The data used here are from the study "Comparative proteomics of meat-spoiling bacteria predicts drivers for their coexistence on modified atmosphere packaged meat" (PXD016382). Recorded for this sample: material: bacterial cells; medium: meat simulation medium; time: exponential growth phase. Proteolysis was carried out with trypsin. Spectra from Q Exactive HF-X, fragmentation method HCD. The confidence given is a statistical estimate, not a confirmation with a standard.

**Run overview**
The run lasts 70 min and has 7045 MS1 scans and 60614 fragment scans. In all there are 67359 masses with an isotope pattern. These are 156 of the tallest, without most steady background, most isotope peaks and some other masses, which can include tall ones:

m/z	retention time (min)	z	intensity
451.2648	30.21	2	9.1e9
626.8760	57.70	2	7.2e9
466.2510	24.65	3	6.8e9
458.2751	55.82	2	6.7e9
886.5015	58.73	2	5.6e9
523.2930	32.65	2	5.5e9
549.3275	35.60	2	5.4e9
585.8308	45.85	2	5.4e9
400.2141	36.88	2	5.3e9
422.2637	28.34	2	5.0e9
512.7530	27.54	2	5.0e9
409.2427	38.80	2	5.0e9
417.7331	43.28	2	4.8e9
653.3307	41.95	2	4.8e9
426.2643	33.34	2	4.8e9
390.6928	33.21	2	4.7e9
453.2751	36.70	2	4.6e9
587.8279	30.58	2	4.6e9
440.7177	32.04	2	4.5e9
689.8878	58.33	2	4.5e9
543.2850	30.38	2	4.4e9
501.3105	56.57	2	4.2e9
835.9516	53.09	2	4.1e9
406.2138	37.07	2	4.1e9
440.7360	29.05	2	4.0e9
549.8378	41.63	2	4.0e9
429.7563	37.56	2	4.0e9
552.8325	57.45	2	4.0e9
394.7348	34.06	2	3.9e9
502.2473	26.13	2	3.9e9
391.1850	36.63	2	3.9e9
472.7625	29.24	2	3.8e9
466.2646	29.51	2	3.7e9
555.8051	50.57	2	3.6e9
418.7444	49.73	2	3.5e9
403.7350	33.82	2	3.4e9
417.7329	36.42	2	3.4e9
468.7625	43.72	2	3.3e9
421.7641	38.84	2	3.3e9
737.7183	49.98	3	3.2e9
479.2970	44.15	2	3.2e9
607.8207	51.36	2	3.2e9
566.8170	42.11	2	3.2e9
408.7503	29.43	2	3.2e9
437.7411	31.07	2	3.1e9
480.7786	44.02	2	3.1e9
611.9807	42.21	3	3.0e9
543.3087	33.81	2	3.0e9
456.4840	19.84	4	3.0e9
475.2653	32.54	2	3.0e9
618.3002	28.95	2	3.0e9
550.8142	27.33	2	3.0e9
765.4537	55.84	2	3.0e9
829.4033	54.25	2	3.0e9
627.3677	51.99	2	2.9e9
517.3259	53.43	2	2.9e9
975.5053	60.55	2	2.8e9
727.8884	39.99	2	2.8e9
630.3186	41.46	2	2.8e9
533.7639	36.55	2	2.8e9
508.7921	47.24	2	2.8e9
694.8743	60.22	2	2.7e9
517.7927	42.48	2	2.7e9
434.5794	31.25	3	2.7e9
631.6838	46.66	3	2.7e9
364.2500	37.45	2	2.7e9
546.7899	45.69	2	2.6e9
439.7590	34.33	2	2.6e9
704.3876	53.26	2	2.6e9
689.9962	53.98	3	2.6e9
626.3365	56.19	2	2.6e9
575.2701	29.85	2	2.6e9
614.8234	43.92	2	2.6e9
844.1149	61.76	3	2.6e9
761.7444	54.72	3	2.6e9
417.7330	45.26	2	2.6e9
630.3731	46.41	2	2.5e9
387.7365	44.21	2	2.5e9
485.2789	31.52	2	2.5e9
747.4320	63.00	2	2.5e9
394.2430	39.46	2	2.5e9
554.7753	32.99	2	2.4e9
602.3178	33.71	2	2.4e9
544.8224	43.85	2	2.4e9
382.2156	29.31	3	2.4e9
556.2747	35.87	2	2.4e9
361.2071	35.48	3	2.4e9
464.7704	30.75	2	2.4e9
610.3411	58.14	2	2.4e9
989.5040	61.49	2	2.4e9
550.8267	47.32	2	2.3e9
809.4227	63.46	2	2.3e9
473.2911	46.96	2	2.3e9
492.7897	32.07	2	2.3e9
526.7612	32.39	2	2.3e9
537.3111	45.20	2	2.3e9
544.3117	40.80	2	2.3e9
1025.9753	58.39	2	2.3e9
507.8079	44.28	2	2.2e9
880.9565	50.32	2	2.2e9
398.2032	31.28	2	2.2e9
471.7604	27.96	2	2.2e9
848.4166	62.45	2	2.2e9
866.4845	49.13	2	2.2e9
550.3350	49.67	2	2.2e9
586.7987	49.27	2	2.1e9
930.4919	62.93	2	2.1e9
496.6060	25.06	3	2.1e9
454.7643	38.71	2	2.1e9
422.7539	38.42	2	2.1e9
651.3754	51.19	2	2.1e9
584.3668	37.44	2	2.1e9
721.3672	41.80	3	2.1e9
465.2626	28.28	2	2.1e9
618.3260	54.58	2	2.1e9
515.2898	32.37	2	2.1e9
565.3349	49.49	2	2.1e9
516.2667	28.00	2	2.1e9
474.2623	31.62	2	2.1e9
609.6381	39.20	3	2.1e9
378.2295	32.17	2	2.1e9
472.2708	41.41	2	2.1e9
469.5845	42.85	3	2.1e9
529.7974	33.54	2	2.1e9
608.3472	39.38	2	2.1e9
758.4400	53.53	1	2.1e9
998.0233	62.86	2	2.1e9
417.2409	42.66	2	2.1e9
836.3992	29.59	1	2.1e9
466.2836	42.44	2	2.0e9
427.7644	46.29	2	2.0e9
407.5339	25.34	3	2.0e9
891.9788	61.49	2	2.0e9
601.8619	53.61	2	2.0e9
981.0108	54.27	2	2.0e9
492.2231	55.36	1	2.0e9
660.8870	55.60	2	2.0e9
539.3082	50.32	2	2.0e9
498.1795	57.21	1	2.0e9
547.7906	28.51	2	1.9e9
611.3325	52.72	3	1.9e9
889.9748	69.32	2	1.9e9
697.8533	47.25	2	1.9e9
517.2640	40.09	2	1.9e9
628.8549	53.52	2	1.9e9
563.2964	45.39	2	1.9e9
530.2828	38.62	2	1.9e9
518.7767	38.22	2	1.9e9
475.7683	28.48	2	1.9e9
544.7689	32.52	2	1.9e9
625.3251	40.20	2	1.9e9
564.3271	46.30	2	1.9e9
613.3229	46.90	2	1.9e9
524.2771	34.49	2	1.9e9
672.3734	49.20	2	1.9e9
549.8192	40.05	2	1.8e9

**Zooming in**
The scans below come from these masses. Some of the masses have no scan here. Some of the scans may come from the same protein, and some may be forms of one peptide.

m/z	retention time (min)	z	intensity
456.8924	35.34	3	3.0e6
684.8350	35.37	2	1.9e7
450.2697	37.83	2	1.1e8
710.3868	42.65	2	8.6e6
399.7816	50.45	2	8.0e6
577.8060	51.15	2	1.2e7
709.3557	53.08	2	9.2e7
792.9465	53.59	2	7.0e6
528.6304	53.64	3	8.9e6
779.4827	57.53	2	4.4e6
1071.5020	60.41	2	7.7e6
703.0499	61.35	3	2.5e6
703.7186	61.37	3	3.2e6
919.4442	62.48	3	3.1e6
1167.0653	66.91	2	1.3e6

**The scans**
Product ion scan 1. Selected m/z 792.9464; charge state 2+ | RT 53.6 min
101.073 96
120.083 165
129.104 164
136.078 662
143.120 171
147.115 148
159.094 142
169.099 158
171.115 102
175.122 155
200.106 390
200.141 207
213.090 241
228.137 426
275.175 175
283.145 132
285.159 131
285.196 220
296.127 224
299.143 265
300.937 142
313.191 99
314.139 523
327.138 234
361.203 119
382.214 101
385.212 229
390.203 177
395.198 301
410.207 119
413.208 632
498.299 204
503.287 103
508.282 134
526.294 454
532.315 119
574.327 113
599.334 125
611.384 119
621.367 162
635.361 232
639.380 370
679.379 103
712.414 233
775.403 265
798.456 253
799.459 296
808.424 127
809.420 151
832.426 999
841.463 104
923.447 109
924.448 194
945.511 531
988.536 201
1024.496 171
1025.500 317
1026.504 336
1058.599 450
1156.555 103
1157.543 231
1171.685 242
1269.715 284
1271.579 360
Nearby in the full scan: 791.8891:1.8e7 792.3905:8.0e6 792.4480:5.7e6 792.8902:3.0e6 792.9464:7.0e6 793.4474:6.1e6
Rank 1: NLSPALFEIHSLSR isolated at M+1, 95%
Source protein: NAD(P)H-binding protein (C122C_0909, A0A9Q3XSL2)
Annotated peaks: imm. F = 120.083 | y1+ = 175.122 | a2+ = 200.141 | b2+ = 228.137 | b4-NH3+ = 395.198 | y5+ = 599.334 | y11++ = 635.361 | y6+ = 712.414 | y7+ = 841.463 | y8+ = 988.536 | y11+ = 1269.715
Probable co-eluting peptide: PDTVILLGGGSALDAGK (2+), giving y1+ = 147.115 | b2+ = 213.090 | y3+ = 275.175 | b3+ = 314.139 | y4+ = 390.203 | b4+ = 413.208 | y5+ = 503.287 | b5+ = 526.294 | y6+ = 574.327 | b6+ = 639.380 | y9+ = 775.403 | y10+ = 832.426 | y11+ = 945.511 | y12+ = 1058.599 | y13+ = 1171.685

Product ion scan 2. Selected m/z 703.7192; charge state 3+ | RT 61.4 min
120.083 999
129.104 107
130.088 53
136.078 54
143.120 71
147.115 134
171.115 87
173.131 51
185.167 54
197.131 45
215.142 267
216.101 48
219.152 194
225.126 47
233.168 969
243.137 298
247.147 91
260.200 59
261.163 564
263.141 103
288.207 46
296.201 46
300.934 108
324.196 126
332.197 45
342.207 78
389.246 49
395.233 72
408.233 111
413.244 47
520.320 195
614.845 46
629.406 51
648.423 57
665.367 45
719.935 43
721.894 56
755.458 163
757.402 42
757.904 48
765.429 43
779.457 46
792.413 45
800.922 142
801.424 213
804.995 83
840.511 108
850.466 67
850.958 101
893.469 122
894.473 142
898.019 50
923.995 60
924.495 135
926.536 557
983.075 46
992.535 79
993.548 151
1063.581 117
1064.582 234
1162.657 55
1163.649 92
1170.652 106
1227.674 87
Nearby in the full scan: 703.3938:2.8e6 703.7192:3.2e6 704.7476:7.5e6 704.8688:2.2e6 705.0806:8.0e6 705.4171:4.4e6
Rank 1: FLFVSANTGPFFMKPYLK isolated at M+2, 99%
Source protein: NAD(P)H-binding protein (C122C_0909, A0A9Q3XSL2)
Annotated peaks: imm. F = 120.083 | y1-H2O+ = 129.104 | y1-NH3+ = 130.088 | imm. Y = 136.078 | y1+ = 147.115 | int(NT) = 216.101 | int(FV-CO) = 219.152 | a2+ = 233.168 | int(FV) = 247.147 | y2+ = 260.200 | b2+ = 261.163 | b3+ = 408.233 | y4+ = 520.320 | y12++ = 721.894 | y13++ = 757.402 | y13++ isotope = 757.904 | y6+ = 779.457 | y14-NH3++ = 792.413 | y14++ = 800.922 | y14++ isotope = 801.424 | y16++ = 923.995 | y16++ isotope = 924.495 | y7+ = 926.536 | y9+ = 1170.652 | y10+ = 1227.674

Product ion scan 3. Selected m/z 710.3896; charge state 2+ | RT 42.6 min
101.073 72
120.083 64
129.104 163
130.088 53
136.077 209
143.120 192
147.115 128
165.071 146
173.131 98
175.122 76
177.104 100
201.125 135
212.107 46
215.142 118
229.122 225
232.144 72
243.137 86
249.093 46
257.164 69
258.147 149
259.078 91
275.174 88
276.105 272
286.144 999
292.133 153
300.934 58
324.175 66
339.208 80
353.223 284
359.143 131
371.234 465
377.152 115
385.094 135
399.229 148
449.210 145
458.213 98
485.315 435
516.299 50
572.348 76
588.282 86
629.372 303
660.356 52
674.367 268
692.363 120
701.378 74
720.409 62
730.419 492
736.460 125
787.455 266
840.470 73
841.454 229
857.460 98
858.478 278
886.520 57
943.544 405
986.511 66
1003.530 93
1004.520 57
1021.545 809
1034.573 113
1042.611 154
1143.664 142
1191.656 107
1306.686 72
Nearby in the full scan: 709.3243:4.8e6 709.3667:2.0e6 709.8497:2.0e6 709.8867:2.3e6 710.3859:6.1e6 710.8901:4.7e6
Rank 1: IN[Deamidated]GIYQTGSPLQK, 99%
Source protein: Ribonucleoside-diphosphate reductase subunit beta (nrdF, A0A9Q3SWH9)
Annotated peaks: imm. Q = 101.073 | y1-H2O+ = 129.104 | y1-NH3+ = 130.088 | imm. Y = 136.077 | y1+ = 147.115 | a2+ = 201.125 | b2+ = 229.122 | y2-H2O+ = 257.164 | a3+ = 258.147 | y2+ = 275.174 | b3+ = 286.144 | int(YQ) = 292.133 | int(PLQ) = 339.208 | y3-NH3+ = 371.234 | b4+ = 399.229 | int(N[Deamidated]GIY) = 449.210 | y4+ = 485.315 | y5+ = 572.348 | y6+ = 629.372 | prec-H2O++ = 701.378 | y7+ = 730.419 | y8-H2O+ = 840.470 | y8-NH3+ = 841.454 | y8+ = 858.478 | y9-H2O+ = 1003.530 | y9-NH3+ = 1004.520 | y9+ = 1021.545 | y11+ = 1191.656 | y12+ = 1306.686

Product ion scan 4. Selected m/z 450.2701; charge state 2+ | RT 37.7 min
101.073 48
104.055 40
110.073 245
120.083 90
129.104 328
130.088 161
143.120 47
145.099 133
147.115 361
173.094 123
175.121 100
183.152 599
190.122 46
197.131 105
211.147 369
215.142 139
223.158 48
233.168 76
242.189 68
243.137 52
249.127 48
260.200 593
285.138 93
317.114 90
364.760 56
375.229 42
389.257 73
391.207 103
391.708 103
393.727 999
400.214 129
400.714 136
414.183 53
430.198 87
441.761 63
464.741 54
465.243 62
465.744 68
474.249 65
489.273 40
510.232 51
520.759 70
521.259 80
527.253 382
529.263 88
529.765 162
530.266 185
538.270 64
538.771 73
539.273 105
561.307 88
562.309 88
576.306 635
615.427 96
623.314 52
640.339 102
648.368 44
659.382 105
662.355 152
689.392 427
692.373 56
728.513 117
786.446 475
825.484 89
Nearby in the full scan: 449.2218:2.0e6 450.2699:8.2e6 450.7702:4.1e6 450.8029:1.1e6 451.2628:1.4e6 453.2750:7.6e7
Rank 1: IPISNDLK, 99%
Source protein: Ribonucleoside-diphosphate reductase subunit beta (nrdF, A0A9Q3SWH9)
Annotated peaks: y1-H2O+ = 129.104 | y1-NH3+ = 130.088 | y1+ = 147.115 | a2+ = 183.152 | b2+ = 211.147 | y2-H2O+ = 242.189 | y2+ = 260.200 | int(SND) = 317.114 | y3+ = 375.229 | y7++ = 393.727 | int(ISND) = 430.198 | prec-NH3++ = 441.761 | y4+ = 489.273 | int(PISND) = 527.253 | y5+ = 576.306 | b6-NH3+ = 623.314 | b6+ = 640.339 | y6+ = 689.392 | y7+ = 786.446

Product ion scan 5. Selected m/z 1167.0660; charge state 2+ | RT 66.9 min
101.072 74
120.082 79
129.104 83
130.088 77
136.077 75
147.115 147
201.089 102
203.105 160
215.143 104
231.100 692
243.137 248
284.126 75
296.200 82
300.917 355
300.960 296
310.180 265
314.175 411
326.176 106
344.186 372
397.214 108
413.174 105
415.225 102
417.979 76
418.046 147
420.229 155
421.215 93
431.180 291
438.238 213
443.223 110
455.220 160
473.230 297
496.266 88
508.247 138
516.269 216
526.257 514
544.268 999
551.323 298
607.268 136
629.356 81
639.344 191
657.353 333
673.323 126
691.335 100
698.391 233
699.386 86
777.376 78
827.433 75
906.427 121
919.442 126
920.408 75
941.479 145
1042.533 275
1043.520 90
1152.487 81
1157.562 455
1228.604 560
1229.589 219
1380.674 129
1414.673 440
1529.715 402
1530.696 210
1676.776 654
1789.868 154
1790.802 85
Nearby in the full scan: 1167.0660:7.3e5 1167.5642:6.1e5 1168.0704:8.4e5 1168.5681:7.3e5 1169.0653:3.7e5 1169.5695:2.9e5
Rank 1: TEIEAIFDWADTNEFLQYK, 99%
Source protein: Ribonucleoside-diphosphate reductase subunit beta (nrdF, A0A9Q3SWH9)
Annotated peaks: imm. Q = 101.072 | imm. F = 120.082 | y1-H2O+ = 129.104 | y1-NH3+ = 130.088 | imm. Y = 136.077 | y1+ = 147.115 | int(EA) = 201.089 | a2+ = 203.105 | int(EI-CO) = 215.143 | b2+ = 231.100 | int(EI) = 243.137 | y2+ = 310.180 | int(IEA) = 314.175 | b3-H2O+ = 326.176 | b3+ = 344.186 | y3-H2O+ = 420.229 | y3-NH3+ = 421.215 | y3+ = 438.238 | b4-H2O+ = 455.220 | b4+ = 473.230 | a5+ = 516.269 | b5-H2O+ = 526.257 | b5+ = 544.268 | y4+ = 551.323 | a6+ = 629.356 | b6-H2O+ = 639.344 | b6+ = 657.353 | y5+ = 698.391 | y6+ = 827.433 | b8+ = 919.442 | y7+ = 941.479 | y8+ = 1042.533 | y17-NH3++ = 1043.520 | y9+ = 1157.562 | y10+ = 1228.604 | y11+ = 1414.673 | y12+ = 1529.715 | y13+ = 1676.776 | y14+ = 1789.868

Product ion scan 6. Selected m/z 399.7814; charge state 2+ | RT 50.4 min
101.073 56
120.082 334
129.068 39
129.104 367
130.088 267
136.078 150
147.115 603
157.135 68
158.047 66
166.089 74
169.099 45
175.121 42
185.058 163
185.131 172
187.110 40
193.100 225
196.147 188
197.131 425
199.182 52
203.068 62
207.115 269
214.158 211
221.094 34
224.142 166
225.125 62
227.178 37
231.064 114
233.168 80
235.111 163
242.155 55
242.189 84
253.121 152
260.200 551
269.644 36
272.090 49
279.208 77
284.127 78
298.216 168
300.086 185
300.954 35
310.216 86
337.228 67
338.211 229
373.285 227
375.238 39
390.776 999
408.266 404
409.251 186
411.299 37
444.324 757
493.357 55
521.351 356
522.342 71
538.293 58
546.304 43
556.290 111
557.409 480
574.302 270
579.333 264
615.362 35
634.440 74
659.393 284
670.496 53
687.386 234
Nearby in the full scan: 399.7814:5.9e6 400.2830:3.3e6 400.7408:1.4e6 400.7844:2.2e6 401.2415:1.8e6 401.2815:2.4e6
Rank 1: QLIAILK, 99%
Source protein: NAD(P)H-binding protein (C122C_0909, A0A9Q3XSL2)
Annotated peaks: a1+ = 101.073 | y1-H2O+ = 129.104 | y1-NH3+ = 130.088 | y1+ = 147.115 | int(IA-CO) = 157.135 | int(IA) = 185.131 | int(LI-CO) = 199.182 | a2+ = 214.158 | b2-H2O+ = 224.142 | b2-NH3+ = 225.125 | int(LI) = 227.178 | b2+ = 242.155 | y2-H2O+ = 242.189 | y2+ = 260.200 | y5++ = 279.208 | int(LIA) = 298.216 | b3-H2O+ = 337.228 | b3-NH3+ = 338.211 | y3+ = 373.285 | prec-H2O++ = 390.776 | b4-H2O+ = 408.266 | b4-NH3+ = 409.251 | int(LIAI) = 411.299 | y4+ = 444.324 | b5-H2O+ = 521.351 | y5+ = 557.409 | b6-H2O+ = 634.440 | y6+ = 670.496

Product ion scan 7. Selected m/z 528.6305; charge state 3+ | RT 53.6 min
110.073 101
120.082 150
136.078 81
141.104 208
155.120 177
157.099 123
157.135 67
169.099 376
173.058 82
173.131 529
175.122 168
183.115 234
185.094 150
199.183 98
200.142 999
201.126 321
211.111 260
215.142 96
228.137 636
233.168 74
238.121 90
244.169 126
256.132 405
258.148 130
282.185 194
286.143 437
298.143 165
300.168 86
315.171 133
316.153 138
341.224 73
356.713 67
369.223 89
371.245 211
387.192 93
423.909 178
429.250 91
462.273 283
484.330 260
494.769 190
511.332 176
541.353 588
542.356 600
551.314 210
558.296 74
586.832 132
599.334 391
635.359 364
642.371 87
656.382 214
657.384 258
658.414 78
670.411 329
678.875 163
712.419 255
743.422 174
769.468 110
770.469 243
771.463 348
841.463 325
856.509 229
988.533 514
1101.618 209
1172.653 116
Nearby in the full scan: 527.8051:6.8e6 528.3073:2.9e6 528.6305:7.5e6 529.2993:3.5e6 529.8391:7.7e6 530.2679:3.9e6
Rank 1: NLSPALFEIHSLSR, 99%
Source protein: NAD(P)H-binding protein (C122C_0909, A0A9Q3XSL2)
Annotated peaks: imm. H = 110.073 | imm. F = 120.082 | int(PA-CO) = 141.104 | int(SP-CO) = 157.099 | int(PA) = 169.099 | int(LS-CO) = 173.131 | y1+ = 175.122 | int(LS-H2O) = 183.115 | int(SP) = 185.094 | a2+ = 200.142 | int(LS) = 201.126 | b2-NH3+ = 211.111 | b2+ = 228.137 | int(SPA-H2O) = 238.121 | int(SPA) = 256.132 | int(PAL) = 282.185 | b3-NH3+ = 298.143 | y5++ = 300.168 | b3+ = 315.171 | y6++ = 356.713 | y11+++ = 423.909 | y4+ = 462.273 | y8++ = 494.769 | y9++ = 551.314 | int(PALFE) = 558.296 | y10++ = 586.832 | y5+ = 599.334 | y11++ = 635.359 | y12++ = 678.875 | y6+ = 712.419 | b7+ = 743.422 | y7+ = 841.463 | y8+ = 988.533 | y9+ = 1101.618 | y10+ = 1172.653
Probable co-eluting peptide: DGLLDPVIGR (2+), giving b2+ = 173.058 | b3+ = 286.143 | y5+ = 541.353 | y6+ = 656.382 | y7+ = 769.468

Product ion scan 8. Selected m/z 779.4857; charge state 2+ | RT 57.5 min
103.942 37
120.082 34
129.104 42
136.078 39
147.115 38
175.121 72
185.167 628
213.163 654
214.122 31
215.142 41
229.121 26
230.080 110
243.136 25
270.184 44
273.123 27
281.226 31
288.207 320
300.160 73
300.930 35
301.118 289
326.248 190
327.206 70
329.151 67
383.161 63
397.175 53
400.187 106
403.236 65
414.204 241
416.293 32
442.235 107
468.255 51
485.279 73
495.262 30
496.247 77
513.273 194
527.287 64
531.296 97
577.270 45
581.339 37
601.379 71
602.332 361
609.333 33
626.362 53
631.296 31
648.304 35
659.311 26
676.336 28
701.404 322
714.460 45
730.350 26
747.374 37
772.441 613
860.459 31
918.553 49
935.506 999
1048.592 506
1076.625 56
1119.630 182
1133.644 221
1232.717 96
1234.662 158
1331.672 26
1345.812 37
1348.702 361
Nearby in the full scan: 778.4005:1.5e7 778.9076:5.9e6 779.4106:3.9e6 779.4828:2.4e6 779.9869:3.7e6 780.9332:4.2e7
Rank 1: IVIVGGTGFIGQGLVK, 99%
Source protein: NAD(P)H-binding protein (C122C_0909, A0A9Q3XSL2)
Annotated peaks: imm. F = 120.082 | y1-H2O+ = 129.104 | y1+ = 147.115 | a2+ = 185.167 | b2+ = 213.163 | int(VGG) = 214.122 | int(IVG) = 270.184 | int(GGTG) = 273.123 | b3+ = 326.248 | int(IVGG) = 327.206 | y4+ = 416.293 | y6+ = 601.379 | y7+ = 714.460 | y9+ = 918.553 | y11+ = 1076.625 | y12+ = 1133.644 | y13+ = 1232.717 | y14+ = 1345.812

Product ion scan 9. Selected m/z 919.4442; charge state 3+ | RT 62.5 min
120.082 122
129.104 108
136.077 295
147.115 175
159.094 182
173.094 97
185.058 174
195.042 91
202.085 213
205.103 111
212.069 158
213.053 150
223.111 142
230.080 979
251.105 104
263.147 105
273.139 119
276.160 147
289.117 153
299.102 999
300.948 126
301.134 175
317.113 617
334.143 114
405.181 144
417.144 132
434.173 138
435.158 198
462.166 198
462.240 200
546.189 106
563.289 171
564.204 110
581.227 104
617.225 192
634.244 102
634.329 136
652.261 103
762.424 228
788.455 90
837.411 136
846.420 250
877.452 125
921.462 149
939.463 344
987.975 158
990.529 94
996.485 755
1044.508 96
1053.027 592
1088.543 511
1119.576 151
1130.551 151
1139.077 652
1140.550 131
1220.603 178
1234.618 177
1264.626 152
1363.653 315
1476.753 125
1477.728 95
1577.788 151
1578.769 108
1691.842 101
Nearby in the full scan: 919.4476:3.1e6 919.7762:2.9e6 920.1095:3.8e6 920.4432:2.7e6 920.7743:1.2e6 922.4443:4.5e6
Rank 1: DNSYTAINWNTIEDELDKATWEK, 99%
Source protein: Ribonucleoside-diphosphate reductase subunit beta (nrdF, A0A9Q3SWH9)
Annotated peaks: y1-H2O+ = 129.104 | imm. Y = 136.077 | y1+ = 147.115 | imm. W = 159.094 | int(TA) = 173.094 | a2+ = 202.085 | b2-H2O+ = 212.069 | b2-NH3+ = 213.053 | y3-NH3++ = 223.111 | b2+ = 230.080 | int(SY) = 251.105 | y4-H2O++ = 273.139 | y2+ = 276.160 | a3+ = 289.117 | b3-H2O+ = 299.102 | int(NW) = 301.134 | b3+ = 317.113 | b4-H2O+ = 462.166 | y3+ = 462.240 | y4+ = 563.289 | b5-NH3+ = 564.204 | b5+ = 581.227 | y5+ = 634.329 | b6+ = 652.261 | y6+ = 762.424 | y14-H2O++ = 837.411 | y14++ = 846.420 | y7+ = 877.452 | y15++ = 939.463 | y16-NH3++ = 987.975 | y8+ = 990.529 | y16++ = 996.485 | y17-NH3++ = 1044.508 | y17++ = 1053.027 | y18++ = 1088.543 | y9+ = 1119.576 | y19-NH3++ = 1130.551 | y19++ = 1139.077 | y20++ = 1220.603 | y10+ = 1234.618 | y11+ = 1363.653 | y12+ = 1476.753 | y13+ = 1577.788 | y14+ = 1691.842

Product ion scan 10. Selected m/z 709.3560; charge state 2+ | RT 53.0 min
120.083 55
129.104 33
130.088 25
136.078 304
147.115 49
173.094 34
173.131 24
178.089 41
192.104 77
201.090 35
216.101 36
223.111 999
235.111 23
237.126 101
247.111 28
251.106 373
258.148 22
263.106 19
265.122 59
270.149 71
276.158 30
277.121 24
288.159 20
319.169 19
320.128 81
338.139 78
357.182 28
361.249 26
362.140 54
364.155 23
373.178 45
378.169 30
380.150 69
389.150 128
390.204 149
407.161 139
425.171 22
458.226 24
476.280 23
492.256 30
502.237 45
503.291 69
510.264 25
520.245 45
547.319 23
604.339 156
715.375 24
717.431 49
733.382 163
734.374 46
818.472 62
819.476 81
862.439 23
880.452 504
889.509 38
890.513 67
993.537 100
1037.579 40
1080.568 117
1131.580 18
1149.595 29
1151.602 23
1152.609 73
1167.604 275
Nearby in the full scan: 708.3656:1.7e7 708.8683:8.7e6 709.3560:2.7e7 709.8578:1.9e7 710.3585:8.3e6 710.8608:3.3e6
Rank 1: SYSSIFETLNEK, 99%
Source protein: Ribonucleoside-diphosphate reductase subunit beta (nrdF, A0A9Q3SWH9)
Annotated peaks: imm. F = 120.083 | y1-H2O+ = 129.104 | y1-NH3+ = 130.088 | imm. Y = 136.078 | y1+ = 147.115 | a2+ = 223.111 | b2+ = 251.106 | y2-H2O+ = 258.148 | int(SSI-H2O) = 270.149 | y2+ = 276.158 | int(FE) = 277.121 | int(SSI) = 288.159 | b3-H2O+ = 320.128 | b3+ = 338.139 | int(LNE) = 357.182 | y3-NH3+ = 373.178 | int(FET) = 378.169 | y3+ = 390.204 | b4-H2O+ = 407.161 | b4+ = 425.171 | y4+ = 503.291 | b5-H2O+ = 520.245 | y5+ = 604.339 | y6-H2O+ = 715.375 | y6+ = 733.382 | y7-H2O+ = 862.439 | y7+ = 880.452 | y8+ = 993.537 | y9+ = 1080.568 | y10-H2O+ = 1149.595 | y10+ = 1167.604

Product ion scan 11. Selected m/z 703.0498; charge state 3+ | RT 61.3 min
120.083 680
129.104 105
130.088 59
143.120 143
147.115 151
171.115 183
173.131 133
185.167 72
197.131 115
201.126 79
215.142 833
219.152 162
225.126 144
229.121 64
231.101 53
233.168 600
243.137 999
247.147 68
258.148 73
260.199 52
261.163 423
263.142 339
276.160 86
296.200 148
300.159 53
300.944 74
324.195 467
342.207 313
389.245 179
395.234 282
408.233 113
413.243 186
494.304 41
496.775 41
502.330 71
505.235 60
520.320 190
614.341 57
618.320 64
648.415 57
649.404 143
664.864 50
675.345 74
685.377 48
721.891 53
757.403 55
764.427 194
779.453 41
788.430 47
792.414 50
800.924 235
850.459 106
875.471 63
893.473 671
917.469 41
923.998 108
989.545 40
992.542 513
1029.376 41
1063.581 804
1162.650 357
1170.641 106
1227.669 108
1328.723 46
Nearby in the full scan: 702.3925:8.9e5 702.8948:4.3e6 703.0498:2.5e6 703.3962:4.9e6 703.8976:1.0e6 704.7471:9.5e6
Rank 1: FLFVSANTGPFFMKPYLK, 99%
Source protein: NAD(P)H-binding protein (C122C_0909, A0A9Q3XSL2)
Annotated peaks: imm. F = 120.083 | y1-H2O+ = 129.104 | y1-NH3+ = 130.088 | y1+ = 147.115 | a2+ = 233.168 | int(VSA) = 258.148 | y2+ = 260.199 | b2+ = 261.163 | b3+ = 408.233 | y4+ = 520.320 | y10++ = 614.341 | y5+ = 648.415 | y11++ = 664.864 | y12++ = 721.891 | y13++ = 757.403 | y6+ = 779.453 | y14-NH3++ = 792.414 | y14++ = 800.924 | y15++ = 850.459 | y16++ = 923.998 | y9+ = 1170.641 | y10+ = 1227.669 | y11+ = 1328.723
Probable co-eluting peptide: ELVAVEDFLLEK (2+), giving b2+ = 243.137 | y2+ = 276.160 | b3+ = 342.207 | y3+ = 389.245 | b4+ = 413.243 | y4+ = 502.330 | y5+ = 649.404 | y6+ = 764.427 | y7+ = 893.473 | y8+ = 992.542 | y9+ = 1063.581 | y10+ = 1162.650

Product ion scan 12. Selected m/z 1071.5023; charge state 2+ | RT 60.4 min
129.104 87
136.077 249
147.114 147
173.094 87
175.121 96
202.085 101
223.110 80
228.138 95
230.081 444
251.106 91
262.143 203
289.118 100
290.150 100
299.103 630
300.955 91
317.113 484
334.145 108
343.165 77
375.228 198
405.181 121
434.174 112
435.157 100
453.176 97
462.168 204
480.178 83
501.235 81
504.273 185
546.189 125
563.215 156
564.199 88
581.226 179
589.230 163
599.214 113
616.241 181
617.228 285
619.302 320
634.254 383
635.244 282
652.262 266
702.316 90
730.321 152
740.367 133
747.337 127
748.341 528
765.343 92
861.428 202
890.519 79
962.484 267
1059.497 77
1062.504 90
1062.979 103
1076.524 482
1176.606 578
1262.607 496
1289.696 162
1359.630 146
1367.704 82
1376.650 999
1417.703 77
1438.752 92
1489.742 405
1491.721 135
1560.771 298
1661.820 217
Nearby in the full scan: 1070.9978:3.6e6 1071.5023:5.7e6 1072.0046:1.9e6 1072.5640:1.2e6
Rank 1: DNSYTAINWNTIEDELDK isolated at M+1, 99%
Source protein: Ribonucleoside-diphosphate reductase subunit beta (nrdF, A0A9Q3SWH9)
Annotated peaks: y1-H2O+ = 129.104 | imm. Y = 136.077 | y1+ = 147.114 | int(TA) = 173.094 | a2+ = 202.085 | int(SY-CO) = 223.110 | int(IN) = 228.138 | b2+ = 230.081 | int(SY) = 251.106 | y2+ = 262.143 | a3+ = 289.118 | b3-H2O+ = 299.103 | b3+ = 317.113 | y3+ = 375.228 | b4-H2O+ = 462.168 | b4+ = 480.178 | y4+ = 504.273 | b5-H2O+ = 563.215 | b5-NH3+ = 564.199 | b5+ = 581.226 | y5+ = 619.302 | b6-H2O+ = 634.254 | b6-NH3+ = 635.244 | b6+ = 652.262 | b7-H2O+ = 747.337 | y6+ = 748.341 | b7+ = 765.343 | y7+ = 861.428 | y8+ = 962.484 | y9-NH3+ = 1059.497 | y9+ = 1076.524 | y10+ = 1262.607 | y11-NH3+ = 1359.630 | y11+ = 1376.650 | y12+ = 1489.742 | y13+ = 1560.771 | y14+ = 1661.820

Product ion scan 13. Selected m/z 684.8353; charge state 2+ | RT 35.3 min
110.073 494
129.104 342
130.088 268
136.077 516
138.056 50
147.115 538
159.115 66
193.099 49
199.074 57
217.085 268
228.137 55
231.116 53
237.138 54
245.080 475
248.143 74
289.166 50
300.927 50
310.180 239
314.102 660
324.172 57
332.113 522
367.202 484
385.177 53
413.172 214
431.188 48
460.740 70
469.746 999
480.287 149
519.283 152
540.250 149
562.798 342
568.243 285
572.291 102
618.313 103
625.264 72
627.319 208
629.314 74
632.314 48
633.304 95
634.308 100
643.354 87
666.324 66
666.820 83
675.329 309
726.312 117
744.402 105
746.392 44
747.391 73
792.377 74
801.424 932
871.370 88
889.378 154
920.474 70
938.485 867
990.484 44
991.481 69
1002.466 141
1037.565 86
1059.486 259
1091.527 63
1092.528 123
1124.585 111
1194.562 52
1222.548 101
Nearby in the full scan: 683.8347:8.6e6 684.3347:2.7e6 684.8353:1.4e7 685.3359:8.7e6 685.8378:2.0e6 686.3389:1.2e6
Rank 1: DESVHGTYIGYK, 99%
Source protein: Ribonucleoside-diphosphate reductase subunit beta (nrdF, A0A9Q3SWH9)
Annotated peaks: imm. H = 110.073 | y1-H2O+ = 129.104 | y1-NH3+ = 130.088 | imm. Y = 136.077 | y1+ = 147.115 | a2+ = 217.085 | int(VH) = 237.138 | b2+ = 245.080 | y2+ = 310.180 | b3-H2O+ = 314.102 | int(SVH) = 324.172 | b3+ = 332.113 | y3+ = 367.202 | b4-H2O+ = 413.172 | y8-H2O++ = 460.740 | y8++ = 469.746 | y4+ = 480.287 | y9++ = 519.283 | a5+ = 540.250 | y10++ = 562.798 | b5+ = 568.243 | y11-H2O++ = 618.313 | b6+ = 625.264 | y11++ = 627.319 | y5+ = 643.354 | b7+ = 726.312 | y6+ = 744.402 | y7+ = 801.424 | b8-H2O+ = 871.370 | b8+ = 889.378 | y8-H2O+ = 920.474 | y8+ = 938.485 | b9+ = 1002.466 | b10+ = 1059.486 | y10+ = 1124.585 | a11+ = 1194.562 | b11+ = 1222.548

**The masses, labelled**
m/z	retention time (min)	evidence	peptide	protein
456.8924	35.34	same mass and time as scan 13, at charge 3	DESVHGTYIGYK	nrdF
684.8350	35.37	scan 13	DESVHGTYIGYK	nrdF
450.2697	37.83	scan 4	IPISNDLK	nrdF
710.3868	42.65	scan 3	IN[Deamidated]GIYQTGSPLQK	nrdF
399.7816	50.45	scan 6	QLIAILK	NAD(P)H-binding protein (A0A9Q3XSL2)
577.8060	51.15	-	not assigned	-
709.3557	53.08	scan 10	SYSSIFETLNEK	nrdF
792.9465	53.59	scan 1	NLSPALFEIHSLSR isolated at M+1	NAD(P)H-binding protein (A0A9Q3XSL2)
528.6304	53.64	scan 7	NLSPALFEIHSLSR	NAD(P)H-binding protein (A0A9Q3XSL2)
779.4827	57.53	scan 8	IVIVGGTGFIGQGLVK	NAD(P)H-binding protein (A0A9Q3XSL2)
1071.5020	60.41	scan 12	DNSYTAINWNTIEDELDK isolated at M+1	nrdF
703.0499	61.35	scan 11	FLFVSANTGPFFMKPYLK	NAD(P)H-binding protein (A0A9Q3XSL2)
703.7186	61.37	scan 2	FLFVSANTGPFFMKPYLK isolated at M+2	NAD(P)H-binding protein (A0A9Q3XSL2)
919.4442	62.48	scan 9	DNSYTAINWNTIEDELDKATWEK	nrdF
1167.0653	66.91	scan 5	TEIEAIFDWADTNEFLQYK	nrdF

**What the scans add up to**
- Scans 1, 2, 6, 7, 8 and 11: 4 peptides of NAD(P)H-binding protein (C122C_0909, A0A9Q3XSL2). These scans cover residues 9-38, 99-105 and 112-129 of its 212 residues.
- Scans 3, 4, 5, 9, 10, 12 and 13: 7 peptides of Ribonucleoside-diphosphate reductase subunit beta (nrdF, A0A9Q3SWH9). These scans cover residues 6-28, 39-46, 108-138, 142-154 and 195-206 of its 325 residues.